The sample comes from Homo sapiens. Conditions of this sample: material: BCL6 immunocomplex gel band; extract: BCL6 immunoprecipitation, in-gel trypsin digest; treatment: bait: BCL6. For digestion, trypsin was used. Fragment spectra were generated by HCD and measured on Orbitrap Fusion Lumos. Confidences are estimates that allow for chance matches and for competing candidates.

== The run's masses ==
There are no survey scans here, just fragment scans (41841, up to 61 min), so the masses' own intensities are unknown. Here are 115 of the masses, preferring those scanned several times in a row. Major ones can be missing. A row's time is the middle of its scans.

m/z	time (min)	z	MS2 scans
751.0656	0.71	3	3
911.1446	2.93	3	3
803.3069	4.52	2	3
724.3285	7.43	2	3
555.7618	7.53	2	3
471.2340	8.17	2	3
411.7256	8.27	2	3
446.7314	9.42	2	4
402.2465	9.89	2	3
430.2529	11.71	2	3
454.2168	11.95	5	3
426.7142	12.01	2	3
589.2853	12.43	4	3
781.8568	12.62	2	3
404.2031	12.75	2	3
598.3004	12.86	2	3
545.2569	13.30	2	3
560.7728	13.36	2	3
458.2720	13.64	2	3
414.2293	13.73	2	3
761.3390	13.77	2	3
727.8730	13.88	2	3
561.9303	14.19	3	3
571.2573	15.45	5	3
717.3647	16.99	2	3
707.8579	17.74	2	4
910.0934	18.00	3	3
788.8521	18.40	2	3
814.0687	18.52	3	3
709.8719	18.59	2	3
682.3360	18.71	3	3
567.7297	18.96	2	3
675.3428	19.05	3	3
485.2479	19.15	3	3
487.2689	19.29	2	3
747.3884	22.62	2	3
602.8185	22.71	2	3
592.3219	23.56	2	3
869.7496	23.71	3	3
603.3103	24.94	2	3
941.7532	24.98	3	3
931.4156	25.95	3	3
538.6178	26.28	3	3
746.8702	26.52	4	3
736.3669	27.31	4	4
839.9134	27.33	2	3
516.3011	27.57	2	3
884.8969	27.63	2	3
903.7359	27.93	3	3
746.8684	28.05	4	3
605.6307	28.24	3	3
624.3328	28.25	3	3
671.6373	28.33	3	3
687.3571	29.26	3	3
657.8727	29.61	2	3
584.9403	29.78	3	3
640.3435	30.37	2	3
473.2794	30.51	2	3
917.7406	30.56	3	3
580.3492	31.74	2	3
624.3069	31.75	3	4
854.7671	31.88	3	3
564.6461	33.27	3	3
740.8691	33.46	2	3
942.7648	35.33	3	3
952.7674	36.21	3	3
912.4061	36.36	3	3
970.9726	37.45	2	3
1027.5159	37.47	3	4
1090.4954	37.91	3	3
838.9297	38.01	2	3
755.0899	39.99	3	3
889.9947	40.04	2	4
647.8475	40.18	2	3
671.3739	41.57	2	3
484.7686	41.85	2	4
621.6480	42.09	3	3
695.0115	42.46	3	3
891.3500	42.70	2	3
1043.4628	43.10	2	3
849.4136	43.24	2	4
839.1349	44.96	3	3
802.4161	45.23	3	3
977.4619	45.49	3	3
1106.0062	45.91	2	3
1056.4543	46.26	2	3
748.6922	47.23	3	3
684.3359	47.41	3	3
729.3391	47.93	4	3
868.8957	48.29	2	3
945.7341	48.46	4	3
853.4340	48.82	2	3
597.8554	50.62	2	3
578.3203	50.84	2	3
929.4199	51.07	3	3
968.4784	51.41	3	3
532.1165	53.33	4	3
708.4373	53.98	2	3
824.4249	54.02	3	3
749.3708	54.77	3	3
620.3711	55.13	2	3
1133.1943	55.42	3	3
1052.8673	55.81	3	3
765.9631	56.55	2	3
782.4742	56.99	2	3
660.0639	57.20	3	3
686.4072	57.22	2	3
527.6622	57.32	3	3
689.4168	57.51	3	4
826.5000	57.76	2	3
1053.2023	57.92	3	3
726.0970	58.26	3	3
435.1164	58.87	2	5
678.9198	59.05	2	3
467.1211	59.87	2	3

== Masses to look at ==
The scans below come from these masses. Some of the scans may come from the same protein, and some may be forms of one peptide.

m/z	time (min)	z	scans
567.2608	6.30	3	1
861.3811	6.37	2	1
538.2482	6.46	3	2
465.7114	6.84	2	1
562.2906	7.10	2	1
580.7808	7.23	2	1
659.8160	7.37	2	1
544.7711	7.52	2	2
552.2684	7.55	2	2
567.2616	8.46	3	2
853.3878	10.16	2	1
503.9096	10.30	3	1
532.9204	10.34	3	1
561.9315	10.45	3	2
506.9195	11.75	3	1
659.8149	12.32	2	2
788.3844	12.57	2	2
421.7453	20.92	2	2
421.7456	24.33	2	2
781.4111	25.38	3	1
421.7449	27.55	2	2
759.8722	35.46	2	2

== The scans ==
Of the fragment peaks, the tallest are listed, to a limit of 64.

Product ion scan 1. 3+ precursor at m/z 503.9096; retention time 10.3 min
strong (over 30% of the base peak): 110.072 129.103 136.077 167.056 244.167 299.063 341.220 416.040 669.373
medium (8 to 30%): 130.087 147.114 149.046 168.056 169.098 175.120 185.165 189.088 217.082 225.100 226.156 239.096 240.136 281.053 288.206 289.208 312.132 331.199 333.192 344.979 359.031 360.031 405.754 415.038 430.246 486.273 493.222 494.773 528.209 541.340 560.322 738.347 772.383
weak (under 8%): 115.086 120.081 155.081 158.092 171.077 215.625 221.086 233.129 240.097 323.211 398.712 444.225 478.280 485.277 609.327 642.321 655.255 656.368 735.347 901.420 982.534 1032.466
Matched peaks: 110.072 [imm. H] | 129.103 [y1-H2O] | 130.087 [y1-NH3] | 136.077 [imm. Y] | 147.114 [y1] | 189.088 [a2] | 217.082 [b2] | 226.156 [y2-H2O] | 244.167 [y2] | 312.132 [SHS internal] | 323.211 [y3-H2O] | 341.220 [y3] | 478.280 [y4] | 528.209 [b5] | 609.327 [y5] | 738.347 [b7] | 772.383 [y6] | 901.420 [b8] | 982.534 [y8] | 1032.466 [b9]
Match: SESHSPLYMHPPK (prob. 99%)

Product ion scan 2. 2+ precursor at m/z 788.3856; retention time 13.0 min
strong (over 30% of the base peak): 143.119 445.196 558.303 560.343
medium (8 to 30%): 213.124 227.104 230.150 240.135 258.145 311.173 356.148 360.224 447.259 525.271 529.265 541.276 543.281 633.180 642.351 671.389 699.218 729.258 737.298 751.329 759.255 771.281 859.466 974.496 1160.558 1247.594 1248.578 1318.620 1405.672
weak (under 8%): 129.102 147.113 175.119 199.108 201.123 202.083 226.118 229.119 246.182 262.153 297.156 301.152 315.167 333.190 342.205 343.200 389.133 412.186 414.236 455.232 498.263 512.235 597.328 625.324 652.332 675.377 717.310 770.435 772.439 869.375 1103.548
Matched peaks: 143.119 [a1] | 175.119 [y1] | 226.118 [PQ internal] | 230.150 [a2] | 240.135 [b2-H2O] | 258.145 [b2] | 262.153 [y2] | 297.156 [PQA internal] | 311.173 [b3-H2O] | 333.190 [y3] | 389.133 [SGED internal] | 455.232 [b5-H2O] | 541.276 [y5-NH3] | 558.303 [y5] | 671.389 [y6] | 717.310 [b7] | 772.439 [y7] | 859.466 [y8] | 974.496 [y9] | 1103.548 [y10] | 1160.558 [y11] | 1247.594 [y12] | 1318.620 [y13] | 1405.672 [y14]
Match: [Carbamidomethyl]-LSASGEDSTIPQASR (prob. 80%)

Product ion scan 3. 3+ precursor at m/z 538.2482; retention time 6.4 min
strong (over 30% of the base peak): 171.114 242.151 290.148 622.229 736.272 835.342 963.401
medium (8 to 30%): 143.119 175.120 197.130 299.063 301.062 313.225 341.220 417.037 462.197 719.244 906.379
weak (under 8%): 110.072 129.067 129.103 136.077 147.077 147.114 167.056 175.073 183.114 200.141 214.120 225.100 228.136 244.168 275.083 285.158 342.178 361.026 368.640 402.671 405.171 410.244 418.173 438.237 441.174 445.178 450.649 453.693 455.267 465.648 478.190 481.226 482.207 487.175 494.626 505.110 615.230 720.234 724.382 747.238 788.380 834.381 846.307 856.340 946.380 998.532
Matched peaks: 110.072 [imm. H] | 129.103 [y1-H2O] | 136.077 [imm. Y] | 147.077 [a2] | 147.114 [y1] | 171.114 [y3^2] | 175.073 [b2] | 244.168 [y2] | 341.220 [y3] | 724.382 [y6-CH4SO] | 788.380 [y6]
Match: SSESHSPLYM[Oxidation]HPPK (prob. 25%)

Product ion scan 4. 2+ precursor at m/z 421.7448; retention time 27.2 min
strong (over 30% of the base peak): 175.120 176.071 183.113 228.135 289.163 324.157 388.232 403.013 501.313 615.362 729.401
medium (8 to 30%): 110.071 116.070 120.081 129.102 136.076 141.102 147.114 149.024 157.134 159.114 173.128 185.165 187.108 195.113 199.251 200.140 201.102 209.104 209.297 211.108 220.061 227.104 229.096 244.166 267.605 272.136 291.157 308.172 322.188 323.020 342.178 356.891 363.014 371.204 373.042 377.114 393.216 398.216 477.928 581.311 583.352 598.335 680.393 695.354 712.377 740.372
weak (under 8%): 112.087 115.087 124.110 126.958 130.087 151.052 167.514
Matched peaks: 112.087 [imm. R-NH3] | 175.120 [y1] | 200.140 [a2] | 211.108 [b2-NH3] | 228.135 [b2] | 229.096 [NN internal] | 272.136 [y2-NH3] | 289.163 [y2] | 342.178 [b3] | 371.204 [y3-NH3] | 388.232 [y3] | 501.313 [y4] | 598.335 [y5-NH3] | 615.362 [y5] | 712.377 [y6-NH3] | 729.401 [y6]
Match: LNNIVNR (prob. 95%)

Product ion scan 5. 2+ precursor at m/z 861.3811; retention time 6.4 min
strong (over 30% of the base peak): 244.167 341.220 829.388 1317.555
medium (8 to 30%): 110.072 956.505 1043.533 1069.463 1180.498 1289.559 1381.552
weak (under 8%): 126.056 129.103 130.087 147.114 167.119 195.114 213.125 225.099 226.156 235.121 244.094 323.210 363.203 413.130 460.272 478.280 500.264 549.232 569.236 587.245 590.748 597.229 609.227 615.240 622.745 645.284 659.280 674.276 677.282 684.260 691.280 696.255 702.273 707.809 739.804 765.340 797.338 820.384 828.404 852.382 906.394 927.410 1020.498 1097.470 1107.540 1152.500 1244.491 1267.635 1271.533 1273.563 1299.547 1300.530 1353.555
Matched peaks: no ion series assigned
Match: no peptide assigned

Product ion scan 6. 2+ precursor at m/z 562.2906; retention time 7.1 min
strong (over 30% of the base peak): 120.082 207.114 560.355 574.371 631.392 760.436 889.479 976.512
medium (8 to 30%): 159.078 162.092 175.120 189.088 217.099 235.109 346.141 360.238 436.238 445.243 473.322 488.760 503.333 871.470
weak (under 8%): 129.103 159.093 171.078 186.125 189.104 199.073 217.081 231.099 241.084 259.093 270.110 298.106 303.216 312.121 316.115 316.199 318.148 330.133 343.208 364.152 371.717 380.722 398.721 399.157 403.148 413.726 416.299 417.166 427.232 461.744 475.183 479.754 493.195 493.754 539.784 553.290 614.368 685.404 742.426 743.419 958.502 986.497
Matched peaks: 120.082 [imm. F] | 159.078 [AS internal] | 175.120 [y1] | 207.114 [a2] | 217.099 [b2-H2O] | 231.099 [EE-CO internal] | 235.109 [b2] | 241.084 [EE-H2O internal] | 259.093 [EE internal] | 312.121 [EEA-H2O internal] | 316.199 [y5^2] | 330.133 [EEA internal] | 343.208 [y2-NH3] | 346.141 [b3-H2O] | 360.238 [y2] | 364.152 [b3] | 371.717 [y6-H2O^2] | 380.722 [y6^2] | 417.166 [SEEA internal] | 436.238 [y7-H2O^2] | 445.243 [y7^2] | 473.322 [y3] | 475.183 [b4-H2O] | 479.754 [y8-H2O^2] | 488.760 [y8^2] | 493.195 [b4] | 553.290 [precursor-H2O^2] | 560.355 [y4] | 614.368 [y5-NH3] | 631.392 [y5] | 742.426 [y6-H2O] | 760.436 [y6] | 871.470 [y7-H2O] | 889.479 [y7] | 958.502 [y8-H2O] | 976.512 [y8]
Match: FSEEASLK[Carbamidomethyl]R (prob. 75%)

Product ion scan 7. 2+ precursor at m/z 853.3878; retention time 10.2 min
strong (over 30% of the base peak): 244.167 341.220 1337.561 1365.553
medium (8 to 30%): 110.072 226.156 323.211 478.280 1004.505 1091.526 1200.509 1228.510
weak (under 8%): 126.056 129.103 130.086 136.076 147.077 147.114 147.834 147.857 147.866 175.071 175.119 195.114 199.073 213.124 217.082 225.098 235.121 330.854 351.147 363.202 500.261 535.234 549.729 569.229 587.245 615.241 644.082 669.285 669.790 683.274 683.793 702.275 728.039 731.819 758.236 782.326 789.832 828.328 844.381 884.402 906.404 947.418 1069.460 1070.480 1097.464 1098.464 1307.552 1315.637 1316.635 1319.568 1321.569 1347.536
Matched peaks: no ion series assigned
Match: unknown

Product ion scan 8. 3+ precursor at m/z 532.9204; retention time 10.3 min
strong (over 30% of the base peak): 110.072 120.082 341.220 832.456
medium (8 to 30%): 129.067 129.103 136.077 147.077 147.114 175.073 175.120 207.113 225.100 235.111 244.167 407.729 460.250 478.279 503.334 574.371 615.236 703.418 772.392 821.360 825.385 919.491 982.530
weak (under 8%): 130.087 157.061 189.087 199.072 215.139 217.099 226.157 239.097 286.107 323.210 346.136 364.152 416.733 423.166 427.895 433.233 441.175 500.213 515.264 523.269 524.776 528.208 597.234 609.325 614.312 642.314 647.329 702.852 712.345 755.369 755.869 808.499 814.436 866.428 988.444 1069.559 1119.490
Compared with scan 1, this peptide measures about 87.03 Da heavier. The peaks in common include scan 1's y1, y2, y3, y4, y5, y6 and y8. Moved by the same mass: scan 1's b5 to 615.236 (b6 here), b7 to 825.385 (b8 here), b8 to 988.444 (b9 here), b9 to 1119.490 (b10 here).
Matched peaks: 110.072 [imm. H] | 129.103 [y1-H2O] | 130.087 [y1-NH3] | 136.077 [imm. Y] | 147.077 [a2] | 147.114 [y1] | 157.061 [b2-H2O] | 175.073 [b2] | 225.100 [SH internal] | 226.157 [y2-H2O] | 244.167 [y2] | 286.107 [b3-H2O] | 323.210 [y3-H2O] | 341.220 [y3] | 441.175 [SESH internal] | 478.279 [y4] | 500.213 [a5] | 528.208 [b5] | 597.234 [b6-H2O] | 609.325 [y5] | 615.236 [b6] | 642.314 [PLYMH internal] | 647.329 [y11^2] | 702.852 [y12-H2O^2] | 755.369 [y13^2] | 755.869 [y13^2 13C] | 772.392 [y6] | 825.385 [b8] | 982.530 [y8] | 988.444 [b9] | 1069.559 [y9] | 1119.490 [b10]
Match: SSESHSPLYMHPPK (prob. 99%)

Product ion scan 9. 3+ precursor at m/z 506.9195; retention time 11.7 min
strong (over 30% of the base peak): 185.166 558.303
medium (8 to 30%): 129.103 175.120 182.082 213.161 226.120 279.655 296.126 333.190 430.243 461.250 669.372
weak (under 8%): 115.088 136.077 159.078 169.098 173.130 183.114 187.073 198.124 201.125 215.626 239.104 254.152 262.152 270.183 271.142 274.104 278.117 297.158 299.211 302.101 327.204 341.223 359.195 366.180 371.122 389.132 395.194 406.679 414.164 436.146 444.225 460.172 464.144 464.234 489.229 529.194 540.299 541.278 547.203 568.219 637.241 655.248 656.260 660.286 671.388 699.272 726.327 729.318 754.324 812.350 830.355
Matched peaks: 159.078 [SA internal] | 173.130 [a2] | 175.120 [y1] | 183.114 [b2-H2O] | 187.073 [GE internal] | 198.124 [PQ-CO internal] | 201.125 [b2] | 226.120 [PQ internal] | 254.152 [b3-H2O] | 262.152 [y2] | 271.142 [y5-NH3^2] | 274.104 [SGE internal] | 279.655 [y5^2] | 297.158 [PQA internal] | 302.101 [GED internal] | 333.190 [y3] | 359.195 [b4] | 389.132 [SGED internal] | 444.225 [y4-NH3] | 461.250 [y4] | 541.278 [y5-NH3] | 558.303 [y5] | 660.286 [b7] | 671.388 [y6] | 830.355 [b9-H2O]
Match: LSASGEDSTIPQASR (prob. 99%)

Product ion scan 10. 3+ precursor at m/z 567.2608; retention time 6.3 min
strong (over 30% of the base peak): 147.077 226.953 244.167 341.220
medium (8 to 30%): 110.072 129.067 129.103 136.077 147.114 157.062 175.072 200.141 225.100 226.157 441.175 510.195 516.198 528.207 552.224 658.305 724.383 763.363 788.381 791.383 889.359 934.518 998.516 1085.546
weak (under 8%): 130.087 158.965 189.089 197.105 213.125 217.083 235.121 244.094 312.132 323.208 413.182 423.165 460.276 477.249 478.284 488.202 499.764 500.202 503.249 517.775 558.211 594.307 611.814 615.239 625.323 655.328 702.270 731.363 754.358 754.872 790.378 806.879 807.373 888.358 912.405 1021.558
Compared with scan 8, this peptide measures about 103.02 Da heavier. Shared peaks include scan 8's b2, y1, y2, y3 and y4. Moved by the same mass, divided by the ion's charge: scan 8's y8 to 1085.546 (y9 here), y13^2 to 806.879 (y14^2 here).
Matched peaks: 110.072 [imm. H] | 129.103 [y1-H2O] | 130.087 [y1-NH3] | 136.077 [imm. Y] | 147.077 [a2] | 147.114 [y1] | 157.062 [b2-H2O] | 175.072 [b2] | 189.089 [SE-CO internal] | 197.105 [SH-CO internal] | 217.083 [SE internal] | 225.100 [SH internal] | 226.157 [y2-H2O] | 235.121 [HP internal] | 244.094 [b3-H2O] | 244.167 [y2] | 312.132 [SHS internal] | 323.208 [y3-H2O] | 341.220 [y3] | 441.175 [SESH internal] | 478.284 [y4] | 499.764 [y8^2] | 611.814 [y10^2] | 615.239 [b6] | 625.323 [y5] | 655.328 [y11^2] | 658.305 [PLYM[Oxidation]H internal] | 702.270 [b7] | 724.383 [y6-CH4SO] | 731.363 [y13-CH4SO^2] | 754.358 [y13-H2O^2] | 763.363 [y13^2] | 788.381 [y6] | 806.879 [y14^2] | 807.373 [y14^2 13C] | 912.405 [b9] | 934.518 [y8-CH4SO] | 998.516 [y8] | 1021.558 [y9-CH4SO] | 1085.546 [y9]
Match: SSSESHSPLYM[Oxidation]HPPK (prob. 99%)

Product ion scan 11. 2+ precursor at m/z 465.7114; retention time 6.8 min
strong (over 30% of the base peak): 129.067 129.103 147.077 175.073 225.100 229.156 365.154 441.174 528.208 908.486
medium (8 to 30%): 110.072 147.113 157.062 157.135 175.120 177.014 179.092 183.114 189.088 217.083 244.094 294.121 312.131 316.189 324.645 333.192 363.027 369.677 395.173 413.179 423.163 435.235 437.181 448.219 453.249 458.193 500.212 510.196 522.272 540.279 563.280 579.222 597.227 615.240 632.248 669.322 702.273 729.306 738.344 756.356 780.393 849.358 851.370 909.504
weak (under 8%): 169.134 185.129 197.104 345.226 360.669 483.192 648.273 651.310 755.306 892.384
Against scan 10, this peptide measures about 769.35 Da lighter. Recurring here: that scan's b2, b6 and b7. Shifted by that mass: that scan's y9 to 316.189 (y3 here).
Matched peaks: 110.072 [imm. H] | 147.077 [a2] | 157.062 [b2-H2O] | 175.073 [b2] | 229.156 [y2] | 244.094 [b3-H2O] | 294.121 [SHS-H2O internal] | 312.131 [SHS internal] | 316.189 [y3] | 369.677 [y7-H2O^2] | 435.235 [y4-H2O] | 441.174 [SESH internal] | 453.249 [y4] | 522.272 [y5-H2O] | 540.279 [y5] | 597.227 [b6-H2O] | 615.240 [b6] | 651.310 [y6-H2O] | 669.322 [y6] | 702.273 [b7] | 738.344 [y7-H2O] | 756.356 [y7]
Match: SSSESHSPL (prob. 99%)

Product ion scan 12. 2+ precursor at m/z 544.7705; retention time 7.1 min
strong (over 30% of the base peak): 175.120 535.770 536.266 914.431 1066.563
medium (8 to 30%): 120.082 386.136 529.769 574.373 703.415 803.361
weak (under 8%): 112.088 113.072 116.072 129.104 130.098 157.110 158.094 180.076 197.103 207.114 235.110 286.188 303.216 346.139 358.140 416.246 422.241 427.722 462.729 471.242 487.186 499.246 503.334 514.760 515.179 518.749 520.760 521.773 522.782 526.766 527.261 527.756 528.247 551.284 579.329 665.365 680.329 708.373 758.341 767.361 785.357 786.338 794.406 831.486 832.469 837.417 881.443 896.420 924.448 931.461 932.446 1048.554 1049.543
Matched peaks: 112.088 [imm. R-NH3] | 120.082 [imm. F] | 157.110 [y1-H2O] | 158.094 [y1-NH3] | 175.120 [y1] | 207.114 [a2] | 235.110 [b2] | 286.188 [y2-NH3] | 303.216 [y2] | 358.140 [a3] | 386.136 [b3] | 427.722 [y7^2] | 462.729 [y8-NH3^2] | 471.242 [y8^2] | 487.186 [a4] | 503.334 [y4] | 515.179 [b4] | 535.770 [precursor-H2O^2] | 536.266 [precursor-NH3^2] | 574.373 [y5] | 703.415 [y6] | 758.341 [a7] | 786.338 [b7] | 837.417 [y7-NH3] | 896.420 [b8-H2O] | 914.431 [b8] | 924.448 [y8-NH3]
Match: FSEEASLKR with a sodium ion in place of a proton (+21.982 Da); the site is not settled (prob. 90%)

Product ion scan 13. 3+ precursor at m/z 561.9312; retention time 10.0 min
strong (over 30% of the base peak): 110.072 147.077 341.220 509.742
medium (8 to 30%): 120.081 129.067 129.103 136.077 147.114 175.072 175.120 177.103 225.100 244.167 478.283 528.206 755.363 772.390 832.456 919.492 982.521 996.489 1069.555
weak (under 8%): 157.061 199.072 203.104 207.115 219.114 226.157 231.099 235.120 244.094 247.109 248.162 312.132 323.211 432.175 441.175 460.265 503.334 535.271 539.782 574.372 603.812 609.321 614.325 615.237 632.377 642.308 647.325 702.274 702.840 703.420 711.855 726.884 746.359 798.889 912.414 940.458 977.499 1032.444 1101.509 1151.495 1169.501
Compared with scan 10, this peptide measures about 15.99 Da lighter. The peaks in common include that scan's b2, b6, b7, b9, y1, y2, y3 and y4. Shifted by that mass, divided by the ion's charge: scan 10's y5 to 609.321, y6 to 772.390, y8 to 982.521, y9 to 1069.555, y10^2 to 603.812.
Matched peaks: 110.072 [imm. H] | 129.103 [y1-H2O] | 136.077 [imm. Y] | 147.077 [a2] | 147.114 [y1] | 157.061 [b2-H2O] | 175.072 [b2] | 225.100 [SH internal] | 226.157 [y2-H2O] | 235.120 [HP internal] | 244.094 [b3-H2O] | 244.167 [y2] | 312.132 [SHS internal] | 323.211 [y3-H2O] | 341.220 [y3] | 432.175 [YMH internal] | 441.175 [SESH internal] | 478.283 [y4] | 603.812 [y10^2] | 609.321 [y5] | 615.237 [b6] | 642.308 [PLYMH internal] | 647.325 [y11^2] | 702.274 [b7] | 702.840 [y12-H2O^2] | 711.855 [y12^2] | 746.359 [y13-H2O^2] | 755.363 [y13^2] | 772.390 [y6] | 798.889 [y14^2] | 912.414 [b9] | 982.521 [y8] | 1069.555 [y9]
Match: SSSESHSPLYMHPPK (prob. 99%)

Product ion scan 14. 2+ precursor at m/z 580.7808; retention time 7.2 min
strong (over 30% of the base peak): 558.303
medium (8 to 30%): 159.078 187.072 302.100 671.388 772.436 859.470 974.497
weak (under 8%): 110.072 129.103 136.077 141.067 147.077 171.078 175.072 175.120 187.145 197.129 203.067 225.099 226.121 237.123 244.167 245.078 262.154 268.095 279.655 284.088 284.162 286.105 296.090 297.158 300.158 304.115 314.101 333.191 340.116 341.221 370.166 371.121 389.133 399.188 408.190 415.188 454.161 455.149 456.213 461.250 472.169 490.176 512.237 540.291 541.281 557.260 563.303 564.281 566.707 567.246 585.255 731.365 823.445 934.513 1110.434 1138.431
Compared with scan 9, the neutral mass is about 358.19 Da lighter. Recurring here: that scan's y1, y2, y3, y4, y5, y5^2 and y6. Moved by the same mass: scan 9's b7 to 302.100 (b3 here).
Matched peaks: 159.078 [a2] | 175.072 [DS-CO internal] | 175.120 [y1] | 187.072 [b2] | 203.067 [DS internal] | 226.121 [PQ internal] | 245.078 [ED internal] | 262.154 [y2] | 279.655 [y5^2] | 284.088 [b3-H2O] | 286.105 [DST-H2O internal] | 297.158 [PQA internal] | 302.100 [b3] | 304.115 [DST internal] | 333.191 [y3] | 371.121 [b4-H2O] | 389.133 [b4] | 461.250 [y4] | 472.169 [b5-H2O] | 490.176 [b5] | 540.291 [y5-H2O] | 541.281 [y5-NH3] | 558.303 [y5] | 585.255 [b6-H2O] | 671.388 [y6] | 772.436 [y7] | 859.470 [y8] | 974.497 [y9]
Match: GEDSTIPQASR (prob. 99%)

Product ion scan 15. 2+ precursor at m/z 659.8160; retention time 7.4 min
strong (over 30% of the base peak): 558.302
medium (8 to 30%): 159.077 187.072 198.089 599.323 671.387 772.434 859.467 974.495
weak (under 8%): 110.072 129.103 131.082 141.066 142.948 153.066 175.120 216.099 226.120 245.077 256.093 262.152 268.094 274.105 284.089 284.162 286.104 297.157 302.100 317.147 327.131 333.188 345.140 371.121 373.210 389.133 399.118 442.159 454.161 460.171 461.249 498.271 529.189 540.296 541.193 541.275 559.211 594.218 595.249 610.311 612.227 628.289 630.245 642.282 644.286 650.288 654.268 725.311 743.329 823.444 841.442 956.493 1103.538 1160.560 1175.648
Relative to scan 14, the neutral mass is about 158.07 Da heavier. Recurring here: that scan's y2, y3, y4, y5, y6, y7, y8 and y9. Shifted by that mass: that scan's b2 to 345.140 (b4 here), b3 to 460.171 (b5 here).
Matched peaks: 131.082 [a2] | 141.066 [b2-H2O] | 159.077 [b2] | 175.120 [y1] | 187.072 [GE internal] | 198.089 [b3-H2O] | 216.099 [b3] | 226.120 [PQ internal] | 245.077 [ED internal] | 256.093 [SGE-H2O internal] | 262.152 [y2] | 274.105 [SGE internal] | 284.089 [GED-H2O internal] | 297.157 [PQA internal] | 302.100 [GED internal] | 317.147 [a4] | 327.131 [b4-H2O] | 333.188 [y3] | 345.140 [b4] | 389.133 [SGED internal] | 442.159 [b5-H2O] | 460.171 [b5] | 461.249 [y4] | 529.189 [b6-H2O] | 540.296 [y5-H2O] | 541.275 [y5-NH3] | 558.302 [y5] | 630.245 [b7-H2O] | 671.387 [y6] | 743.329 [b8-H2O] | 772.434 [y7] | 859.467 [y8] | 974.495 [y9] | 1103.538 [y10] | 1160.560 [y11]
Match: ASGEDSTIPQASR (prob. 99%)

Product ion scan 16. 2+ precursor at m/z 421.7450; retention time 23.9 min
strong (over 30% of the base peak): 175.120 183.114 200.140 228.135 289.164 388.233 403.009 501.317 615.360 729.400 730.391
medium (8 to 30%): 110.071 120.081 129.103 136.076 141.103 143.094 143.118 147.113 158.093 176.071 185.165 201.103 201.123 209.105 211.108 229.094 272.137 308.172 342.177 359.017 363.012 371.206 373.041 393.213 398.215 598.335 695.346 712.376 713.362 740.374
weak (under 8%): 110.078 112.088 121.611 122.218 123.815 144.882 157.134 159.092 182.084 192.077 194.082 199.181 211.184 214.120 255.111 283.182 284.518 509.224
The same precursor as scan 4, but 3 min earlier. Shared peaks include scan 4's b2, b3, y1, y2, y3, y4, y5 and y6.
Matched peaks: 112.088 [imm. R-NH3] | 158.093 [y1-NH3] | 175.120 [y1] | 200.140 [a2] | 211.108 [b2-NH3] | 214.120 [VN internal] | 228.135 [b2] | 229.094 [NN internal] | 272.137 [y2-NH3] | 289.164 [y2] | 342.177 [b3] | 371.206 [y3-NH3] | 388.233 [y3] | 501.317 [y4] | 598.335 [y5-NH3] | 615.360 [y5] | 712.376 [y6-NH3] | 729.400 [y6]
Match: LNNIVNR (prob. 99%)

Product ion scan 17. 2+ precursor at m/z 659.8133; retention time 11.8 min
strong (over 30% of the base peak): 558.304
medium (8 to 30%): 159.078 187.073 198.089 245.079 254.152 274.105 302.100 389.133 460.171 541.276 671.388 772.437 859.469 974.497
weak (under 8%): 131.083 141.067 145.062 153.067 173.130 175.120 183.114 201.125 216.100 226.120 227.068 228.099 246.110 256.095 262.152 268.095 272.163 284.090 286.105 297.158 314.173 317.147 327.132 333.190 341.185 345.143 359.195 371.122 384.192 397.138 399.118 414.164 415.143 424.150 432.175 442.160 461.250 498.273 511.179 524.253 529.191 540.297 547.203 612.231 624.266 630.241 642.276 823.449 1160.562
The same precursor as scan 15, but 4 min later. Recurring here: that scan's y3, y4, y5, y6, y7, y8, y9 and y11.
Matched peaks: 131.083 [a2] | 141.067 [b2-H2O] | 145.062 [SG internal] | 159.078 [b2] | 175.120 [y1] | 187.073 [GE internal] | 198.089 [b3-H2O] | 216.100 [b3] | 226.120 [PQ internal] | 227.068 [ED-H2O internal] | 245.079 [ED internal] | 256.095 [SGE-H2O internal] | 262.152 [y2] | 274.105 [SGE internal] | 284.090 [GED-H2O internal] | 297.158 [PQA internal] | 302.100 [GED internal] | 317.147 [a4] | 327.132 [b4-H2O] | 333.190 [y3] | 345.143 [b4] | 384.192 [PQAS internal] | 389.133 [SGED internal] | 432.175 [a5] | 442.160 [b5-H2O] | 460.171 [b5] | 461.250 [y4] | 529.191 [b6-H2O] | 540.297 [y5-H2O] | 541.276 [y5-NH3] | 547.203 [b6] | 558.304 [y5] | 630.241 [b7-H2O] | 671.388 [y6] | 772.437 [y7] | 859.469 [y8] | 974.497 [y9] | 1160.562 [y11]
Match: ASGEDSTIPQASR (prob. 99%)

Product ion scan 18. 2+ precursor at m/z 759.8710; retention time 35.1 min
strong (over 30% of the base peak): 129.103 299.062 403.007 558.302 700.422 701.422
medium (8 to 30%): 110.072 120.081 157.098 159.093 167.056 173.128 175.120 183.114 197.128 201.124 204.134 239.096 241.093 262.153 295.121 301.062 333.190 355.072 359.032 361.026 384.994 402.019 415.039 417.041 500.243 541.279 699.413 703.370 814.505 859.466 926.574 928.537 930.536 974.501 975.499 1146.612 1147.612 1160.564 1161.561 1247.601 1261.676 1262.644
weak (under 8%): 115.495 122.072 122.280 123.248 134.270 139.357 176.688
Same neutral mass as scan 9, at another charge, but 23 min later. Shared peaks include that scan's b2, y1, y2, y3 and y5.
Matched peaks: 173.128 [a2] | 175.120 [y1] | 183.114 [b2-H2O] | 201.124 [b2] | 262.153 [y2] | 333.190 [y3] | 541.279 [y5-NH3] | 558.302 [y5] | 859.466 [y8] | 974.501 [y9] | 975.499 [y9 13C] | 1160.564 [y11] | 1161.561 [y11 13C] | 1247.601 [y12]
Match: LSASGEDSTIPQASR (prob. 99%)

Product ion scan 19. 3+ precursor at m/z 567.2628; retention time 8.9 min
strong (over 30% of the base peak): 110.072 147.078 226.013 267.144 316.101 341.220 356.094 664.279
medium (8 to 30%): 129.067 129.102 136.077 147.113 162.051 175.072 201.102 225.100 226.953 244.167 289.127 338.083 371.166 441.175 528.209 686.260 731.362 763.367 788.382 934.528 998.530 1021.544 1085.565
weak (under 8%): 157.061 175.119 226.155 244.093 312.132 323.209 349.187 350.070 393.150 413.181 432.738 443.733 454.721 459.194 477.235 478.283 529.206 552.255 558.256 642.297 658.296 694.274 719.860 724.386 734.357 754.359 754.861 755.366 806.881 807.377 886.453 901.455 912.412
Same precursor as scan 10, but 3 min later. Shared peaks include scan 10's y2, y3, y4, y6, y8, y9, y13^2 and y14^2.
Matched peaks: 110.072 [imm. H] | 129.102 [y1-H2O] | 136.077 [imm. Y] | 147.078 [a2] | 147.113 [y1] | 157.061 [b2-H2O] | 175.072 [b2] | 226.155 [y2-H2O] | 244.093 [b3-H2O] | 244.167 [y2] | 312.132 [SHS internal] | 323.209 [y3-H2O] | 341.220 [y3] | 441.175 [SESH internal] | 478.283 [y4] | 719.860 [y12^2] | 724.386 [y6-CH4SO] | 731.362 [y13-CH4SO^2] | 754.359 [y13-H2O^2] | 754.861 [y13-NH3^2] | 755.366 [y13-NH3^2 13C] | 763.367 [y13^2] | 788.382 [y6] | 806.881 [y14^2] | 807.377 [y14^2 13C] | 901.455 [y7] | 912.412 [b9] | 998.530 [y8] | 1085.565 [y9]
Match: SSSESHSPLYM[Oxidation]HPPK (prob. 99%)

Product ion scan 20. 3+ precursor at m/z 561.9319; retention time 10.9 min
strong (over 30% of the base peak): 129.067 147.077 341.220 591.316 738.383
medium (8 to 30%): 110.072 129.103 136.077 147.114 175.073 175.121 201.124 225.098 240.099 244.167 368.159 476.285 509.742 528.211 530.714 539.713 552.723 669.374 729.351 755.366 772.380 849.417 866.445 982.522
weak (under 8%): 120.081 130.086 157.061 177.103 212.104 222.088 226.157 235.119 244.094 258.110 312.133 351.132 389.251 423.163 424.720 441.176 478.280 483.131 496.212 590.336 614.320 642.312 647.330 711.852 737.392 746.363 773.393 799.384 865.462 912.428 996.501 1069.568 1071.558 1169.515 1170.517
Same precursor as scan 13. The peaks in common include scan 13's y3, y4, y6, y8, y9, y11^2, y12^2 and y13^2.
Matched peaks: 110.072 [imm. H] | 129.103 [y1-H2O] | 130.086 [y1-NH3] | 136.077 [imm. Y] | 147.077 [a2] | 147.114 [y1] | 157.061 [b2-H2O] | 175.073 [b2] | 226.157 [y2-H2O] | 244.094 [b3-H2O] | 244.167 [y2] | 312.133 [SHS internal] | 341.220 [y3] | 441.176 [SESH internal] | 478.280 [y4] | 642.312 [PLYMH internal] | 647.330 [y11^2] | 711.852 [y12^2] | 746.363 [y13-H2O^2] | 755.366 [y13^2] | 772.380 [y6] | 982.522 [y8] | 1069.568 [y9]
Match: SSSESHSPLYMHPPK (prob. 99%)

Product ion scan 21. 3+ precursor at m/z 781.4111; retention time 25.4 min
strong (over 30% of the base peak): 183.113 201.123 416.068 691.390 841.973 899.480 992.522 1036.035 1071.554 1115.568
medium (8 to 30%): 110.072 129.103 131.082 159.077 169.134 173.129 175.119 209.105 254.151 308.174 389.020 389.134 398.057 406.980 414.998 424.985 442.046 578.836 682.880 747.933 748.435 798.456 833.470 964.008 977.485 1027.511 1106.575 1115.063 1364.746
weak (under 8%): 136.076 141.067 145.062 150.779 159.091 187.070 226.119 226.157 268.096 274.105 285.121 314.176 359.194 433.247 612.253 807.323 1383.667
Relative to scan 9, this peptide measures about 823.47 Da heavier. The peaks in common include scan 9's b2, b4 and y1. Moved by the same mass, divided by the ion's charge: scan 9's y5^2 to 691.390 (y12^2 here).
Matched peaks: 131.082 [SA-CO internal] | 141.067 [SA-H2O internal] | 145.062 [SG internal] | 159.077 [SA internal] | 173.129 [a2] | 175.119 [y1] | 183.113 [b2-H2O] | 187.070 [GE internal] | 201.123 [b2] | 226.119 [PQ internal] | 254.151 [b3-H2O] | 274.105 [SGE internal] | 359.194 [b4] | 389.134 [SGED internal] | 578.836 [y10^2] | 682.880 [y12-NH3^2] | 691.390 [y12^2] | 747.933 [y13^2] | 748.435 [y13^2 13C] | 798.456 [y14^2] | 841.973 [y15^2] | 899.480 [y16^2] | 964.008 [y17^2] | 992.522 [y18^2] | 1036.035 [y19^2] | 1071.554 [y20^2] | 1115.063 [y21^2] | 1115.568 [y21^2 13C] | 1364.746 [y12-NH3]
Match: LSASGEDSTIPQASRLNNIVNR (prob. 90%)

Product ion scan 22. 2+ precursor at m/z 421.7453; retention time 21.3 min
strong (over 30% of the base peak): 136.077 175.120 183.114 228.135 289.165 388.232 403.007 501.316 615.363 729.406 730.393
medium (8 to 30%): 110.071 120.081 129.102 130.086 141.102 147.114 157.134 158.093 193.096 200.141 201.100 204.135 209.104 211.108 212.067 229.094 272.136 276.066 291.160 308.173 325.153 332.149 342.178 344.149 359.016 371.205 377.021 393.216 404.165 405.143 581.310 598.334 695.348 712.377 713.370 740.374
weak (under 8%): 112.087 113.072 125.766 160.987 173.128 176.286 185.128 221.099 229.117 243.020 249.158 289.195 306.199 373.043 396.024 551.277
The same precursor as scan 16, but 3 min earlier. Shared peaks include that scan's b2, b3, y1, y2, y3, y4, y5 and y6.
Matched peaks: 112.087 [imm. R-NH3] | 158.093 [y1-NH3] | 175.120 [y1] | 200.141 [a2] | 201.100 [NN-CO internal] | 211.108 [b2-NH3] | 228.135 [b2] | 229.094 [NN internal] | 272.136 [y2-NH3] | 289.165 [y2] | 325.153 [b3-NH3] | 342.178 [b3] | 371.205 [y3-NH3] | 388.232 [y3] | 501.316 [y4] | 598.334 [y5-NH3] | 615.363 [y5] | 712.377 [y6-NH3] | 729.406 [y6]
Match: LNNIVNR (prob. 95%)

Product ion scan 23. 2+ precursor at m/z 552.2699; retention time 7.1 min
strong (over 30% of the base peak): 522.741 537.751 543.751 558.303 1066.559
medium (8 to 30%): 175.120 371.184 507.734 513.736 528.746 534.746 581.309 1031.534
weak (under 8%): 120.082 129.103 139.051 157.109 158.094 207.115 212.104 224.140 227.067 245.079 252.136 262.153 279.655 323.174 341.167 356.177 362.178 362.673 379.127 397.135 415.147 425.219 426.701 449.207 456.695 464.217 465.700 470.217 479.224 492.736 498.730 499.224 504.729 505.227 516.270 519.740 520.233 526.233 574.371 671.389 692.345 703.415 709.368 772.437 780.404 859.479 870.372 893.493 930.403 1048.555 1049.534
Compared with scan 14, the neutral mass is about 57.02 Da lighter. Recurring here: that scan's y1, y2, y5, y5^2, y6 and y7. Moved by the same mass: scan 14's b3 to 245.079 (b2 here).
Matched peaks: 157.109 [y1-H2O] | 158.094 [y1-NH3] | 175.120 [y1] | 227.067 [b2-H2O] | 245.079 [b2] | 262.153 [y2] | 279.655 [y5^2] | 415.147 [b4-H2O] | 558.303 [y5] | 671.389 [y6] | 772.437 [y7]
Match: EDSTIPQASR (prob. 99%)

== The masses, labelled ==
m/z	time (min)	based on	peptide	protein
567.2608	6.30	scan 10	SSSESHSPLYM[Oxidation]HPPK	BCL6
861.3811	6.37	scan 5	unknown	-
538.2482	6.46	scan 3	SSESHSPLYM[Oxidation]HPPK (only a guess)	BCL6, if the peptide is right
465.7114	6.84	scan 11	SSSESHSPL	BCL6
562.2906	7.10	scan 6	FSEEASLK[Carbamidomethyl]R (uncertain)	BCL6, if the peptide is right
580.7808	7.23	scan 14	GEDSTIPQASR	BCL6
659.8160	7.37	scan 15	ASGEDSTIPQASR	BCL6
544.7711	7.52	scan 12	FSEEASLKR + a sodium ion in place of a proton (+21.982 Da) (site open)	BCL6
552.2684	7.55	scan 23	EDSTIPQASR	BCL6
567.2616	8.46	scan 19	SSSESHSPLYM[Oxidation]HPPK	BCL6
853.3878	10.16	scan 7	unknown	-
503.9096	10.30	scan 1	SESHSPLYMHPPK	BCL6
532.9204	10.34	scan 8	SSESHSPLYMHPPK	BCL6
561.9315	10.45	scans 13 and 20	SSSESHSPLYMHPPK	BCL6
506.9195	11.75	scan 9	LSASGEDSTIPQASR	BCL6
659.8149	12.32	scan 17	ASGEDSTIPQASR	BCL6
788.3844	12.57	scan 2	[Carbamidomethyl]-LSASGEDSTIPQASR (uncertain)	BCL6, if the peptide is right
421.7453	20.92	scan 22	LNNIVNR	BCL6
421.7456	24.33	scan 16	LNNIVNR	BCL6
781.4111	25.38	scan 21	LSASGEDSTIPQASRLNNIVNR	BCL6
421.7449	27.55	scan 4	LNNIVNR	BCL6
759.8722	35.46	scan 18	LSASGEDSTIPQASR	BCL6

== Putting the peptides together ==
- Scans 1, 4, 8, 9, 10, 11, 12, 13, 14, 15, 16, 17, 18, 19, 20, 21, 22 and 23: 11 peptides of B-cell lymphoma 6 protein (BCL6, P41182). These scans cover residues 431-452, 460-474 and 527-535 of its 706 residues. Scans 2, 3 and 6 may belong here too.